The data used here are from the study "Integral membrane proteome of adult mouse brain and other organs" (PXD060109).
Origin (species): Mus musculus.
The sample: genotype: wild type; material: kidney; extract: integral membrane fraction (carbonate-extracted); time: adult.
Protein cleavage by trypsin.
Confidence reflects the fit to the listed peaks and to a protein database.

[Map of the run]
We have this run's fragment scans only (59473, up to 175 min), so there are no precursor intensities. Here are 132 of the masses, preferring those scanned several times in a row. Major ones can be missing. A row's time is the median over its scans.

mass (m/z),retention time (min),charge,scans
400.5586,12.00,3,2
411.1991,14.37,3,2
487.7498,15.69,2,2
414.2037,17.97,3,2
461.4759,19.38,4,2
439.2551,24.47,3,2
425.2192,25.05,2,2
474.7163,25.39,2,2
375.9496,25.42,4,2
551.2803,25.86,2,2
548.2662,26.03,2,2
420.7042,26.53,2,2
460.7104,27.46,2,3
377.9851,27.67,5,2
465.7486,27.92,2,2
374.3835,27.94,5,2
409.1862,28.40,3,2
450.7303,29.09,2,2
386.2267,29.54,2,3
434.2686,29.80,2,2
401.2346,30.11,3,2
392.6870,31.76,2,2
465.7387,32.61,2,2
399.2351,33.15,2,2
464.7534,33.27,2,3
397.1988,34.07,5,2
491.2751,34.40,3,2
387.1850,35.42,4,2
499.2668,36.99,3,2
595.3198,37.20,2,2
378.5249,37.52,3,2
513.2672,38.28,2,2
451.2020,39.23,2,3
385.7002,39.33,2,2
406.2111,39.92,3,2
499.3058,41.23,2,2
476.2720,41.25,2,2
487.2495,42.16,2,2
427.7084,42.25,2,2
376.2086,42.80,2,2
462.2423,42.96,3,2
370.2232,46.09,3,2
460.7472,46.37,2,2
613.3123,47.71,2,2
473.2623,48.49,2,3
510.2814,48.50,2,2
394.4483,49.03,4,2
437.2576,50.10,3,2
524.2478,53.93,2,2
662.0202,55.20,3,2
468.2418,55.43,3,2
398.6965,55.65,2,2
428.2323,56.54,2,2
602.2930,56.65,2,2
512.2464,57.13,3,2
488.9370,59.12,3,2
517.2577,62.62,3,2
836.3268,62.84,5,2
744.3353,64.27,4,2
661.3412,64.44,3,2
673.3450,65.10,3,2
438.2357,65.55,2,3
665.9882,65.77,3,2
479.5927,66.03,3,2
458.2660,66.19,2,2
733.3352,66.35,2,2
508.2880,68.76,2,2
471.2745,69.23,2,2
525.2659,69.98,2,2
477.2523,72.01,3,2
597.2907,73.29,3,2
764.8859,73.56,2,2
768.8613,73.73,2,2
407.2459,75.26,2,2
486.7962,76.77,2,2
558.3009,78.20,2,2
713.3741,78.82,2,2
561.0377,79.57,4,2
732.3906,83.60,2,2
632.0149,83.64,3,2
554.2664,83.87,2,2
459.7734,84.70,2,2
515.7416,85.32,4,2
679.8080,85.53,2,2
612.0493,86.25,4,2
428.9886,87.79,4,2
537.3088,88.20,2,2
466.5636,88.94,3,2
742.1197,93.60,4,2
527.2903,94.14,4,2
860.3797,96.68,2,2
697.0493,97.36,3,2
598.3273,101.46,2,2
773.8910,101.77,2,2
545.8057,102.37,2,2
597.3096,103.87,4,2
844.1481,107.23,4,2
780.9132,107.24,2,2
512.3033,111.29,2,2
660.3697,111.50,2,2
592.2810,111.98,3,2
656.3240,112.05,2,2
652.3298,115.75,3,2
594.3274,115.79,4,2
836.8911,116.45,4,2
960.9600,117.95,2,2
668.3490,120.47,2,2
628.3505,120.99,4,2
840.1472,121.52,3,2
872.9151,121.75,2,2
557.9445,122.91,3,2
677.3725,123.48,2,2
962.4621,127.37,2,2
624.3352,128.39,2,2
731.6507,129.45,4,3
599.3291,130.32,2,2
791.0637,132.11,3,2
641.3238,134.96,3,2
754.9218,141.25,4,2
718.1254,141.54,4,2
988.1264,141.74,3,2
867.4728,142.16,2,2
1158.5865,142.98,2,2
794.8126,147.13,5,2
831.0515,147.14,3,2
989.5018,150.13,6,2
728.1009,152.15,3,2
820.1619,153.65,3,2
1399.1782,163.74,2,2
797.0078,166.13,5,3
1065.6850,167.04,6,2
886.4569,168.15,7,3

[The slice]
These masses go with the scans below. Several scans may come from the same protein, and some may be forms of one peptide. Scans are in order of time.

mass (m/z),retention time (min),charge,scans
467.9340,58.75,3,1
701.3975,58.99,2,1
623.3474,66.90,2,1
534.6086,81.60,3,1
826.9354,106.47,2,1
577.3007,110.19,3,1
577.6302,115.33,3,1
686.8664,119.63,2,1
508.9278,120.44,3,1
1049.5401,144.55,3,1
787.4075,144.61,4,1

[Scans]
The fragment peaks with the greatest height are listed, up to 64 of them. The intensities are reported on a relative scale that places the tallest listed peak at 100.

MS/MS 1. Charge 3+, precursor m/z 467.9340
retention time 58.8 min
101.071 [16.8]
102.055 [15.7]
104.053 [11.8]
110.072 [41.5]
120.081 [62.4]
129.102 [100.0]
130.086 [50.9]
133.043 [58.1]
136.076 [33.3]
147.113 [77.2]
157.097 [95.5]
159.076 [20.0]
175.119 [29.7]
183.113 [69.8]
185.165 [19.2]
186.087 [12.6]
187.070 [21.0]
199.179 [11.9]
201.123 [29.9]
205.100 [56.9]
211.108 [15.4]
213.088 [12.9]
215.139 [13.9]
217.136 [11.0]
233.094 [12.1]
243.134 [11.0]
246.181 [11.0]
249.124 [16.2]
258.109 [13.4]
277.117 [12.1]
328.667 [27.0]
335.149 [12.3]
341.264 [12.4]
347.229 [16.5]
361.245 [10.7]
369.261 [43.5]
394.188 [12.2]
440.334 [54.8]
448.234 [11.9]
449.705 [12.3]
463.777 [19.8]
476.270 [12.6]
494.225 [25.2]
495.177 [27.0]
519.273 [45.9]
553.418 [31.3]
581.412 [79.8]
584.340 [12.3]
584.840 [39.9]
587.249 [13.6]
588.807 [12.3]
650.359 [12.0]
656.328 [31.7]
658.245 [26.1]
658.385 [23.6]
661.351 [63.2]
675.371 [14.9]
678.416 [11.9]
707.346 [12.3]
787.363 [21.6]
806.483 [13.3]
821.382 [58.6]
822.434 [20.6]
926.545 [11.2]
Sequence: RIVVLC[+57.0215]GQETVK, 0.99
Assigned peaks: 147.113 y1, 246.181 y2, 347.229 y3, 476.270 y4, 661.351 y6, 821.382 y7, 369.261 b3, 581.412 b5, 129.102 y1-H2O, 130.086 y1-NH3, 341.264 a3, 553.418 a5, 101.071 Q immonium, 102.055 E immonium, 133.043 C(cam) immonium

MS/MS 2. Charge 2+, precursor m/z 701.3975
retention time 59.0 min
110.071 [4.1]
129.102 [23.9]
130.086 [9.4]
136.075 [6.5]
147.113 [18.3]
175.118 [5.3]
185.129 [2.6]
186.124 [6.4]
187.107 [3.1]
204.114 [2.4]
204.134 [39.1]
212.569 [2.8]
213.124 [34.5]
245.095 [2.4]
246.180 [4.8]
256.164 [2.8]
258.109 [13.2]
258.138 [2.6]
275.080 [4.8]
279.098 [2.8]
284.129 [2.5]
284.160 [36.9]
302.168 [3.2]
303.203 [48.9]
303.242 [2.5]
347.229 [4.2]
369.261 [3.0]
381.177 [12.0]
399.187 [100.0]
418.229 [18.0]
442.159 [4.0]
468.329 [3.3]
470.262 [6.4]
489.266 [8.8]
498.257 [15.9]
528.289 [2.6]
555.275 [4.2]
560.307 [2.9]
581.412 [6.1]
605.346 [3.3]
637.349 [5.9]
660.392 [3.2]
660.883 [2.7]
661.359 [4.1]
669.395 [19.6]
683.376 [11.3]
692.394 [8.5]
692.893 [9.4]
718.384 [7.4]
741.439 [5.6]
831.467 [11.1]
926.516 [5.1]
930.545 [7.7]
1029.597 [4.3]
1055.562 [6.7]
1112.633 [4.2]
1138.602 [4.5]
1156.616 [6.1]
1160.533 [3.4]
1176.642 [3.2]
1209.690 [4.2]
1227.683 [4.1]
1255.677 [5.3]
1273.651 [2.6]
Same neutral mass as scan 1, in a different charge state and at about the same time. The peaks in common include that scan's b3, b5, y1, y2, y3 and y6.
Sequence: RIVVLC[+57.0215]GQETVK, 0.99
Assigned peaks: 147.113 y1, 246.180 y2, 347.229 y3, 661.359 y6, 369.261 b3, 468.329 b4, 581.412 b5, 741.439 b6, 926.516 b8, 1055.562 b9, 528.289 b9^2, 1156.616 b10, 1255.677 b11, 129.102 y1-H2O, 130.086 y1-NH3, 1227.683 y11-H2O, 1138.602 b10-H2O, 692.394 precursor-H2O^2, 692.893 precursor-NH3^2

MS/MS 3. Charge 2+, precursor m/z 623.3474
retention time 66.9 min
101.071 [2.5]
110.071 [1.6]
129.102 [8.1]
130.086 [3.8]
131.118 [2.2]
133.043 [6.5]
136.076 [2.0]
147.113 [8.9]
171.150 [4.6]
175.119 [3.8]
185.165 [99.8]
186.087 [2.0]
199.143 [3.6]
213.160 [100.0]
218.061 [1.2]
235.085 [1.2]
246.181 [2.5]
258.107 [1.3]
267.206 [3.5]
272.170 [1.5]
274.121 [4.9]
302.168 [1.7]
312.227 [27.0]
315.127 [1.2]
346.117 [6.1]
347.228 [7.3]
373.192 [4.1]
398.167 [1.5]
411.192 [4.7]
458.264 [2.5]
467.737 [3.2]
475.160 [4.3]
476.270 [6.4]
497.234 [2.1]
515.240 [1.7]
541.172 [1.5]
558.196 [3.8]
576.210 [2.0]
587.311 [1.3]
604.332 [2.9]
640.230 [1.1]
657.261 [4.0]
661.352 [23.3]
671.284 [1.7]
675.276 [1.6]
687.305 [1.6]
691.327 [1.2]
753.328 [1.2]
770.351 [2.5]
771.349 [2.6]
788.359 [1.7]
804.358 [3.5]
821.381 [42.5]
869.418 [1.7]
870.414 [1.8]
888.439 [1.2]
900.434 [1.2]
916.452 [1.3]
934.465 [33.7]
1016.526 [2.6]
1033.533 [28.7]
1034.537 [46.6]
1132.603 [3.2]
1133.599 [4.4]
Compared with scan 1, the neutral mass is about 156.10 Da lighter. The peaks in common include scan 1's y1, y2, y3, y4, y6 and y7. Moved by the same mass: that scan's b3 to 213.160 (b2 here).
Sequence: IVVLC[+57.0215]GQETVK, 0.99
Assigned peaks: 147.113 y1, 246.181 y2, 347.228 y3, 476.270 y4, 604.332 y5, 661.352 y6, 821.381 y7, 411.192 y7^2, 934.465 y8, 467.737 y8^2, 1033.533 y9, 1132.603 y10, 213.160 b2, 312.227 b3, 129.102 y1-H2O, 130.086 y1-NH3, 458.264 y4-H2O, 804.358 y7-NH3, 916.452 y8-H2O, 185.165 a2, 171.150 internal-VV-CO, 186.087 internal-GQ, 199.143 internal-VV, 218.061 internal-C[+57.0215]G, 258.107 internal-QE, 274.121 internal-LC[+57.0215], 315.127 internal-GQE, 346.117 internal-C[+57.0215]GQ, 373.192 internal-VLC[+57.0215], 475.160 internal-C[+57.0215]GQE, 101.071 Q immonium, 133.043 C(cam) immonium, 1133.599 y10 isotope

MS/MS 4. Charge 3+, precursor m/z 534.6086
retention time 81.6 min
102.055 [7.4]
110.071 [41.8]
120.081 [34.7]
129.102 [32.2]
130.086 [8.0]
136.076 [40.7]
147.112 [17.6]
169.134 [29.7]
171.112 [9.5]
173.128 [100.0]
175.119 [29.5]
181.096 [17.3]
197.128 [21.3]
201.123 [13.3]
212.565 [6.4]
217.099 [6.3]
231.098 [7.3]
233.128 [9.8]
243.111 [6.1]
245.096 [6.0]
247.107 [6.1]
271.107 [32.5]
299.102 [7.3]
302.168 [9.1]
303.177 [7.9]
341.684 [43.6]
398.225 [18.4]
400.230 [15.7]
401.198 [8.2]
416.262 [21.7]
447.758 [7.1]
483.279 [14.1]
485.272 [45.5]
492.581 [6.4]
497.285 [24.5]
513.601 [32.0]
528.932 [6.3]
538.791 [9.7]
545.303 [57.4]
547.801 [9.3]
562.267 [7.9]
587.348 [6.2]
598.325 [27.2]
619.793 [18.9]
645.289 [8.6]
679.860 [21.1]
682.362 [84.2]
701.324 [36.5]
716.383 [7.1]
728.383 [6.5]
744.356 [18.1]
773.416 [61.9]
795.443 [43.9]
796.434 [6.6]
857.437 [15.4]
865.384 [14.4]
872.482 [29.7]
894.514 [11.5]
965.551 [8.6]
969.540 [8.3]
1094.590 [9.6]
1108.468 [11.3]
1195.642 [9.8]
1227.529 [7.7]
Sequence: M[+15.9949]PYTQAVIHEIQR, 0.99
Assigned peaks: 175.119 y1, 303.177 y2, 416.262 y3, 545.303 y4, 682.362 y5, 341.684 y5^2, 795.443 y6, 398.225 y6^2, 894.514 y7, 447.758 y7^2, 965.551 y8, 483.279 y8^2, 245.096 b2, 538.791 y9-NH3^2, 181.096 b2-CH4SO, 217.099 a2, 528.932 precursor-NH3^3, 102.055 E immonium, 110.071 H immonium, 136.076 Y immonium

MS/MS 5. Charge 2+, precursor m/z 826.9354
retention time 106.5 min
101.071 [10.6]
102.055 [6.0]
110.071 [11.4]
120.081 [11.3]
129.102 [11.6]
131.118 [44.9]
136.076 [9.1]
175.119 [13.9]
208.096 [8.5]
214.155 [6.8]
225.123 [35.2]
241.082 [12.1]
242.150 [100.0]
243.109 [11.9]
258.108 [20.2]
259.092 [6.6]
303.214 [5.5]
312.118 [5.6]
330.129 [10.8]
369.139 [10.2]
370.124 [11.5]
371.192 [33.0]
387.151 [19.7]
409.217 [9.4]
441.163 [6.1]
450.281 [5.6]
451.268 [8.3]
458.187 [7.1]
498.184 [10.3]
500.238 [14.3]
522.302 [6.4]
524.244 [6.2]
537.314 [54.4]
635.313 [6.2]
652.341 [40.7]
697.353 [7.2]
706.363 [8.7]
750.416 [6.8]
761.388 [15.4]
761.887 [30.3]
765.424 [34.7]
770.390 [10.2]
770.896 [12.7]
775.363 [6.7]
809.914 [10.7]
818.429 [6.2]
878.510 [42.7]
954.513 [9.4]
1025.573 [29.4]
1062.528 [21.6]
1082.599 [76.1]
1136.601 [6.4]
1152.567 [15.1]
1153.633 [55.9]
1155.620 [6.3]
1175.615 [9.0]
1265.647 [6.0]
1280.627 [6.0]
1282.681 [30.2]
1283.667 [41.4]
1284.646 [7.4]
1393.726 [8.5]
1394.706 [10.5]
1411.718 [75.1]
Sequence: IQEEAGFLIDSFRK, 0.99
Assigned peaks: 303.214 y2, 450.281 y3, 537.314 y4, 652.341 y5, 765.424 y6, 878.510 y7, 1025.573 y8, 1082.599 y9, 1153.633 y10, 1282.681 y11, 1411.718 y12, 706.363 y12^2, 770.390 y13^2, 242.150 b2, 371.192 b3, 500.238 b4, 775.363 b7, 129.102 y1-H2O, 635.313 y5-NH3, 1136.601 y10-NH3, 1265.647 y11-NH3, 1394.706 y12-NH3, 697.353 y12-H2O^2, 761.388 y13-H2O^2, 761.887 y13-NH3^2, 225.123 b2-NH3, 214.155 a2, 818.429 precursor-NH3^2, 241.082 internal-EE-H2O, 258.108 internal-QE, 259.092 internal-EE, 312.118 internal-EEA-H2O, 330.129 internal-EEA, 369.139 internal-QEE-H2O, 387.151 internal-QEE, 458.187 internal-QEEA, 101.071 Q immonium, 102.055 E immonium, 120.081 F immonium, 770.896 y13^2 isotope

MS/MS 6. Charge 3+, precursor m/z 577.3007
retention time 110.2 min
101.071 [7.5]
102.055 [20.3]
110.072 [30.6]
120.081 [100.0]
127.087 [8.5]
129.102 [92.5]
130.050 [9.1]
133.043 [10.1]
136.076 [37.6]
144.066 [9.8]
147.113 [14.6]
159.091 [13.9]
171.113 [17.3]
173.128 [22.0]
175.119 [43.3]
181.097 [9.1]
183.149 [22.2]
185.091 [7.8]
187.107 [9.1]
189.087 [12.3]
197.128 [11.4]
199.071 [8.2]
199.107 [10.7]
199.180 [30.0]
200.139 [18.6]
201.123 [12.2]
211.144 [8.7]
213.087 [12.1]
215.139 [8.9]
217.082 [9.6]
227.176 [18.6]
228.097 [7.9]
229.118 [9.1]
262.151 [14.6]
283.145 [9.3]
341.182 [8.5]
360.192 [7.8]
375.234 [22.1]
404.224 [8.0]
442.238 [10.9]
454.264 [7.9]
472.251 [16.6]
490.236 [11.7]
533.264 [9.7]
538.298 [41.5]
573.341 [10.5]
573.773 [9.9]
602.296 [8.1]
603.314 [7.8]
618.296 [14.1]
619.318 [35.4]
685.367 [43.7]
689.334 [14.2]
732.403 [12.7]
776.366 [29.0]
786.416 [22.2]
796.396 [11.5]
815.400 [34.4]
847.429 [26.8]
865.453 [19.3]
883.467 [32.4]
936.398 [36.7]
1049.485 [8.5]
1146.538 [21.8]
Sequence: KTNGAFIDPTFYLSR, 0.99
Assigned peaks: 175.119 y1, 262.151 y2, 375.234 y3, 538.298 y4, 685.367 y5, 786.416 y6, 883.467 y7, 442.238 y7^2, 472.251 b5, 619.318 b6, 732.403 b7, 847.429 b8, 865.453 y7-H2O, 602.296 b6-NH3, 120.081 F immonium, 136.076 Y immonium

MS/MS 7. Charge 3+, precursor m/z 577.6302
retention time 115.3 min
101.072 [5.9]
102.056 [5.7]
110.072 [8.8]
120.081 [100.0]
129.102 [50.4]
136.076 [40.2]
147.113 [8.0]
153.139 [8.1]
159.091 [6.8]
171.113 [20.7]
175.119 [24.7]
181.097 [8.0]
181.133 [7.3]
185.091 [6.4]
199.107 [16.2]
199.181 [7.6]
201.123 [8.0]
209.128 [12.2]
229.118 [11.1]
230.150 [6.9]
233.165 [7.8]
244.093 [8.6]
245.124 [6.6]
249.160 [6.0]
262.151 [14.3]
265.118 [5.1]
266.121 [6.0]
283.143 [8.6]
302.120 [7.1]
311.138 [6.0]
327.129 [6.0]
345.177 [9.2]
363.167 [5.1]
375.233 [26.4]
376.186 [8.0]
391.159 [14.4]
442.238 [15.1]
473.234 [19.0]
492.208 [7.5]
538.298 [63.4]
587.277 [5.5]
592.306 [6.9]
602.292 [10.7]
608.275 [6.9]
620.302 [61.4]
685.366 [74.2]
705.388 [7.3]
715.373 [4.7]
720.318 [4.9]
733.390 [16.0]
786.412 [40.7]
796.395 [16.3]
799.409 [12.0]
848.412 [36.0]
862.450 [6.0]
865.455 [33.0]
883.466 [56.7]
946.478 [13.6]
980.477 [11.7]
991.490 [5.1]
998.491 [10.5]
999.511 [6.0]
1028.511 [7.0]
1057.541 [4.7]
Compared with scan 6, this peptide measures about 0.99 Da heavier. The peaks in common include scan 6's y1, y2, y3, y4, y5, y6, y7 and y7^2. Moved by the same mass: that scan's b5 to 473.234, b6 to 620.302, b7 to 733.390, b8 to 848.412.
Sequence: KTN[+0.9840]GAFIDPTFYLSR, 0.98
Assigned peaks: 175.119 y1, 262.151 y2, 375.233 y3, 538.298 y4, 685.366 y5, 786.412 y6, 883.466 y7, 442.238 y7^2, 998.491 y8, 230.150 b2, 345.177 b3, 473.234 b5, 620.302 b6, 733.390 b7, 848.412 b8, 245.124 y2-NH3, 865.455 y7-H2O, 980.477 y8-H2O, 602.292 b6-H2O, 715.373 b7-H2O, 1028.511 b10-H2O, 592.306 a6, 705.388 a7, 171.113 internal-PT-CO, 181.097 internal-PT-H2O, 199.107 internal-PT, 201.123 internal-LS, 229.118 internal-ID, 244.093 internal-N[+0.9840]GA, 283.143 internal-FY-CO, 311.138 internal-FY, 376.186 internal-FID, 391.159 internal-N[+0.9840]GAF, 120.081 F immonium, 136.076 Y immonium

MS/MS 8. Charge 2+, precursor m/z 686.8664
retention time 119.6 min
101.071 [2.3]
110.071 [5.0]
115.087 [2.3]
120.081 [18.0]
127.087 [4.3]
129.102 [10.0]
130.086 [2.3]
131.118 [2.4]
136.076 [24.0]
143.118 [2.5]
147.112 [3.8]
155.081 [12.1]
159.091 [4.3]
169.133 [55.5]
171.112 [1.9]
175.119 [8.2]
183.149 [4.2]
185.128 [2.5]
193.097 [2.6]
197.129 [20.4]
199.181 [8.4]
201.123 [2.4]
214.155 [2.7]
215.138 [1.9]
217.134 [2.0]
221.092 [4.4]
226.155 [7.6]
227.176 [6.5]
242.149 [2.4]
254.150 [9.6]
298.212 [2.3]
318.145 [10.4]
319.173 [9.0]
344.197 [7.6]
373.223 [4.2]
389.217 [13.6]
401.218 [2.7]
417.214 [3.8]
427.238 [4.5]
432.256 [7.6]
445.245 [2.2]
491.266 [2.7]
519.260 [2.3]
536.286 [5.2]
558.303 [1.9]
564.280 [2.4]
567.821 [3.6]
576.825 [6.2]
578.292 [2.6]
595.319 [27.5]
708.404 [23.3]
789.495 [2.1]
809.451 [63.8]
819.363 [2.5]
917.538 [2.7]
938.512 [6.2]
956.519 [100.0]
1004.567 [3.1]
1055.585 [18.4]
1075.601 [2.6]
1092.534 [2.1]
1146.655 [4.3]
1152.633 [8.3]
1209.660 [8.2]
Sequence: YGPVFTIYLGSR, 0.98
Assigned peaks: 175.119 y1, 319.173 y3, 432.256 y4, 595.319 y5, 708.404 y6, 809.451 y7, 956.519 y8, 1055.585 y9, 1152.633 y10, 576.825 y10^2, 1209.660 y11, 221.092 b2, 318.145 b3, 417.214 b4, 564.280 b5, 578.292 y5-NH3, 938.512 y8-H2O, 567.821 y10-H2O^2, 193.097 a2, 389.217 a4, 536.286 a5, 127.087 internal-GP-CO, 143.118 internal-LG-CO, 155.081 internal-GP, 169.133 internal-PV-CO, 171.112 internal-LG, 197.129 internal-PV, 215.138 internal-TI, 254.150 internal-GPV, 344.197 internal-PVF, 401.218 internal-GPVF, 445.245 internal-PVFT, 120.081 F immonium, 136.076 Y immonium

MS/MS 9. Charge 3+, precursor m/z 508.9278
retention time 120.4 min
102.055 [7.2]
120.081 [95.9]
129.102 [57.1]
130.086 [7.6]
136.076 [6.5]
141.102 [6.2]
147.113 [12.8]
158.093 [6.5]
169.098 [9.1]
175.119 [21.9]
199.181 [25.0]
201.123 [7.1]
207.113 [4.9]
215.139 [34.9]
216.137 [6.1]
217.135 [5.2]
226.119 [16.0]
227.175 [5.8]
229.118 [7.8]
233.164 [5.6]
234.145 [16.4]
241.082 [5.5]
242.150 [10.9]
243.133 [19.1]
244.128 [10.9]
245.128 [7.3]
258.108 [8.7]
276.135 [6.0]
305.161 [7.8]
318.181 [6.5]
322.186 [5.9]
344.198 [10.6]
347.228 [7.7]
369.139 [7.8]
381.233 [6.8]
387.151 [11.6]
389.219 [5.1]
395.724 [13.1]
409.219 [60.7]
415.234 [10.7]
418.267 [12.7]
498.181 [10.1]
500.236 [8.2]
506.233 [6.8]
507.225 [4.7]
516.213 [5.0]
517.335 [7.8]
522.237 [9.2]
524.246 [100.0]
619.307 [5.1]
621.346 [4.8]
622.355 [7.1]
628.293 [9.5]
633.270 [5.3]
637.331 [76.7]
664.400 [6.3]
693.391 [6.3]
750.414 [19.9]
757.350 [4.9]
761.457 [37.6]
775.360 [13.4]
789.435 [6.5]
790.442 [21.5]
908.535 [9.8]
Relative to scan 5, this peptide measures about 128.09 Da lighter. Recurring here: that scan's b2, b4 and b7. Moved by the same mass: scan 5's y2 to 175.119 (y1 here), y3 to 322.186 (y2 here), y4 to 409.219 (y3 here), y5 to 524.246 (y4 here), y6 to 637.331 (y5 here).
Sequence: IQEEAGFLIDSFR, 0.99
Assigned peaks: 175.119 y1, 322.186 y2, 409.219 y3, 524.246 y4, 637.331 y5, 750.414 y6, 242.150 b2, 500.236 b4, 628.293 b6, 775.360 b7, 158.093 y1-NH3, 305.161 y2-NH3, 506.233 y4-H2O, 507.225 y4-NH3, 757.350 b7-H2O, 199.181 internal-LI-CO, 201.123 internal-ID-CO, 227.175 internal-LI, 229.118 internal-ID, 258.108 internal-QE, 276.135 internal-AGF, 318.181 internal-GFL, 369.139 internal-QEE-H2O, 387.151 internal-QEE, 389.219 internal-AGFL, 102.055 E immonium, 120.081 F immonium

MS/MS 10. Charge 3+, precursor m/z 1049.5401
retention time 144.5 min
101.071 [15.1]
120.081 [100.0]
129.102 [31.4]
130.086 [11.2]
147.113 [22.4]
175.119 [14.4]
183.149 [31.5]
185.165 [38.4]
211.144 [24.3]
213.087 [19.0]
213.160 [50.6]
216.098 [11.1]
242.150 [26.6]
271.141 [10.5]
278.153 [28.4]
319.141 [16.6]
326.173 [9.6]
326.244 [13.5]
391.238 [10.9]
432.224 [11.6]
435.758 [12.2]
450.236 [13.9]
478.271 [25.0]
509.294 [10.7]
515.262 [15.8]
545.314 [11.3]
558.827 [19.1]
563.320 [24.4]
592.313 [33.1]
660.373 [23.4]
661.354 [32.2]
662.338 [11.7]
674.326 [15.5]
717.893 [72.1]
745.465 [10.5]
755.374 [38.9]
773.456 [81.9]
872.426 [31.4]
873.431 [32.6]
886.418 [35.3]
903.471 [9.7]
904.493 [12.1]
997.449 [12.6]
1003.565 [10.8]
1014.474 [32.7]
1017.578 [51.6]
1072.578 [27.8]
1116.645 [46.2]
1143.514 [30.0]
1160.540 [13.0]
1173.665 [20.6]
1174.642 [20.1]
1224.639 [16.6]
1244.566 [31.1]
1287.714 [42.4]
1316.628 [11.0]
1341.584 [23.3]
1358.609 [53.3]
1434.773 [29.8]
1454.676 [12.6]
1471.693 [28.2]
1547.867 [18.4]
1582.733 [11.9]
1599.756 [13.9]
Sequence: LPPGPTPLPFVGNFLQLNTEQMYNSLMK, 0.75; PLPGPTPLPFVGNFLQLNTEQMYNSLMK, 0.20
The peaks leave doubt about the order of one residue pair.
Assigned peaks under the best match: 147.113 y1, 278.153 y2, 391.238 y3, 478.271 y4, 592.313 y5, 755.374 y6, 886.418 y7, 1014.474 y8, 1143.514 y9, 1244.566 y10, 1358.609 y11, 1471.693 y12, 1599.756 y13, 211.144 b2, 563.320 b6, 660.373 b7, 773.456 b8, 1017.578 b10, 1116.645 b11, 1173.665 b12, 1287.714 b13, 1434.773 b14, 1547.867 b15, 129.102 y1-H2O, 130.086 y1-NH3, 997.449 y8-NH3, 1341.584 y11-NH3, 1454.676 y12-NH3, 1582.733 y13-NH3, 545.314 b6-H2O, 183.149 a2, 745.465 a8, 216.098 internal-NT, 242.150 internal-LQ, 271.141 internal-VGN, 319.141 internal-GNF, 432.224 internal-GNFL, 450.236 internal-PPGPT, 515.262 internal-PFVGN, 101.071 Q immonium, 120.081 F immonium

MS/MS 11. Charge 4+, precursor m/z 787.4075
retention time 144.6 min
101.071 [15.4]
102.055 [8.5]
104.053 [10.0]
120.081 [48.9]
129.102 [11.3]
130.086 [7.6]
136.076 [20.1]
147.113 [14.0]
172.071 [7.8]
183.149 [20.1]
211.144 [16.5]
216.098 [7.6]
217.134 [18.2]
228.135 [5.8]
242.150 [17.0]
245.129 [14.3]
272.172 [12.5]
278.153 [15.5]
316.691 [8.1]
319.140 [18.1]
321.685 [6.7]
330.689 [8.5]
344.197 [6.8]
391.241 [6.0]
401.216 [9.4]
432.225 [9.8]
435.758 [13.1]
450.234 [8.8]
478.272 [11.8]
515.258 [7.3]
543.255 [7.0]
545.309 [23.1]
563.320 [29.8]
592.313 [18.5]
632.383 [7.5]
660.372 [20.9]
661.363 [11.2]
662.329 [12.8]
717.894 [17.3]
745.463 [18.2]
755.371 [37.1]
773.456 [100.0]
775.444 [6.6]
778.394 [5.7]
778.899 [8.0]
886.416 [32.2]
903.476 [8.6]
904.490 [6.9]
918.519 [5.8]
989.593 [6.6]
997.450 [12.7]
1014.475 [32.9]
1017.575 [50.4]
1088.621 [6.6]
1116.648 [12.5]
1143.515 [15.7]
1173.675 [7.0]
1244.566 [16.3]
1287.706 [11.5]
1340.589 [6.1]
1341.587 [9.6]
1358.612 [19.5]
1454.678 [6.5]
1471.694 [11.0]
Sequence: LPPGPTPLPFVGNFLQLNTEQMYNSLMK, 0.95; PLPGPTPLPFVGNFLQLNTEQMYNSLMK, 0.05
The peaks leave doubt about the order of one residue pair.
Assigned peaks under the best match: 147.113 y1, 278.153 y2, 391.241 y3, 478.272 y4, 592.313 y5, 755.371 y6, 886.416 y7, 1014.475 y8, 1143.515 y9, 1244.566 y10, 1358.612 y11, 1471.694 y12, 211.144 b2, 563.320 b6, 660.372 b7, 773.456 b8, 1017.575 b10, 1116.648 b11, 1173.675 b12, 1287.706 b13, 129.102 y1-H2O, 130.086 y1-NH3, 997.450 y8-NH3, 1340.589 y11-H2O, 1341.587 y11-NH3, 1454.678 y12-NH3, 545.309 b6-H2O, 183.149 a2, 745.463 a8, 172.071 internal-GN, 216.098 internal-NT, 217.134 internal-PF-CO, 228.135 internal-LN, 242.150 internal-LQ, 245.129 internal-PF, 319.140 internal-GNF, 344.197 internal-PFV, 401.216 internal-PFVG, 432.225 internal-GNFL, 450.234 internal-PPGPT, 515.258 internal-PFVGN, 662.329 internal-PFVGNF, 101.071 Q immonium, 102.055 E immonium, 104.053 M immonium, 120.081 F immonium, 136.076 Y immonium

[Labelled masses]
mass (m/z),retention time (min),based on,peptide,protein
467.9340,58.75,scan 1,RIVVLC[+57.0215]GQETVK,Cyp2a4
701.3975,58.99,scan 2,RIVVLC[+57.0215]GQETVK,Cyp2a4
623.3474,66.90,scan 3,IVVLC[+57.0215]GQETVK,Cyp2a4
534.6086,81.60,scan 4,M[+15.9949]PYTQAVIHEIQR,a variant or close relative of Cyp2a4
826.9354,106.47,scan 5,IQEEAGFLIDSFRK,Cyp2a4 (or a close relative)
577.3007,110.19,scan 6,KTNGAFIDPTFYLSR,Cyp2a4 (or a close relative)
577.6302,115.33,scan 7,KTN[+0.9840]GAFIDPTFYLSR,Cyp2a4 (or a close relative)
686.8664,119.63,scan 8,YGPVFTIYLGSR,Cyp2a4 (or a close relative)
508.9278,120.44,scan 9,IQEEAGFLIDSFR,Cyp2a4 (or a close relative)
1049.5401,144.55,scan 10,LPPGPTPLPFVGNFLQLNTEQMYNSLMK (uncertain),"Cyp2a4, if the peptide is right"
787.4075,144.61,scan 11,LPPGPTPLPFVGNFLQLNTEQMYNSLMK,Cyp2a4

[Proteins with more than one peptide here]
- Scans 1, 2, 3, 4, 5, 6, 7, 8, 9 and 11: 8 peptides of Cytochrome P450 2A4 (Cyp2a4, P15392) or of its close relatives. Scan 10 may belong here too.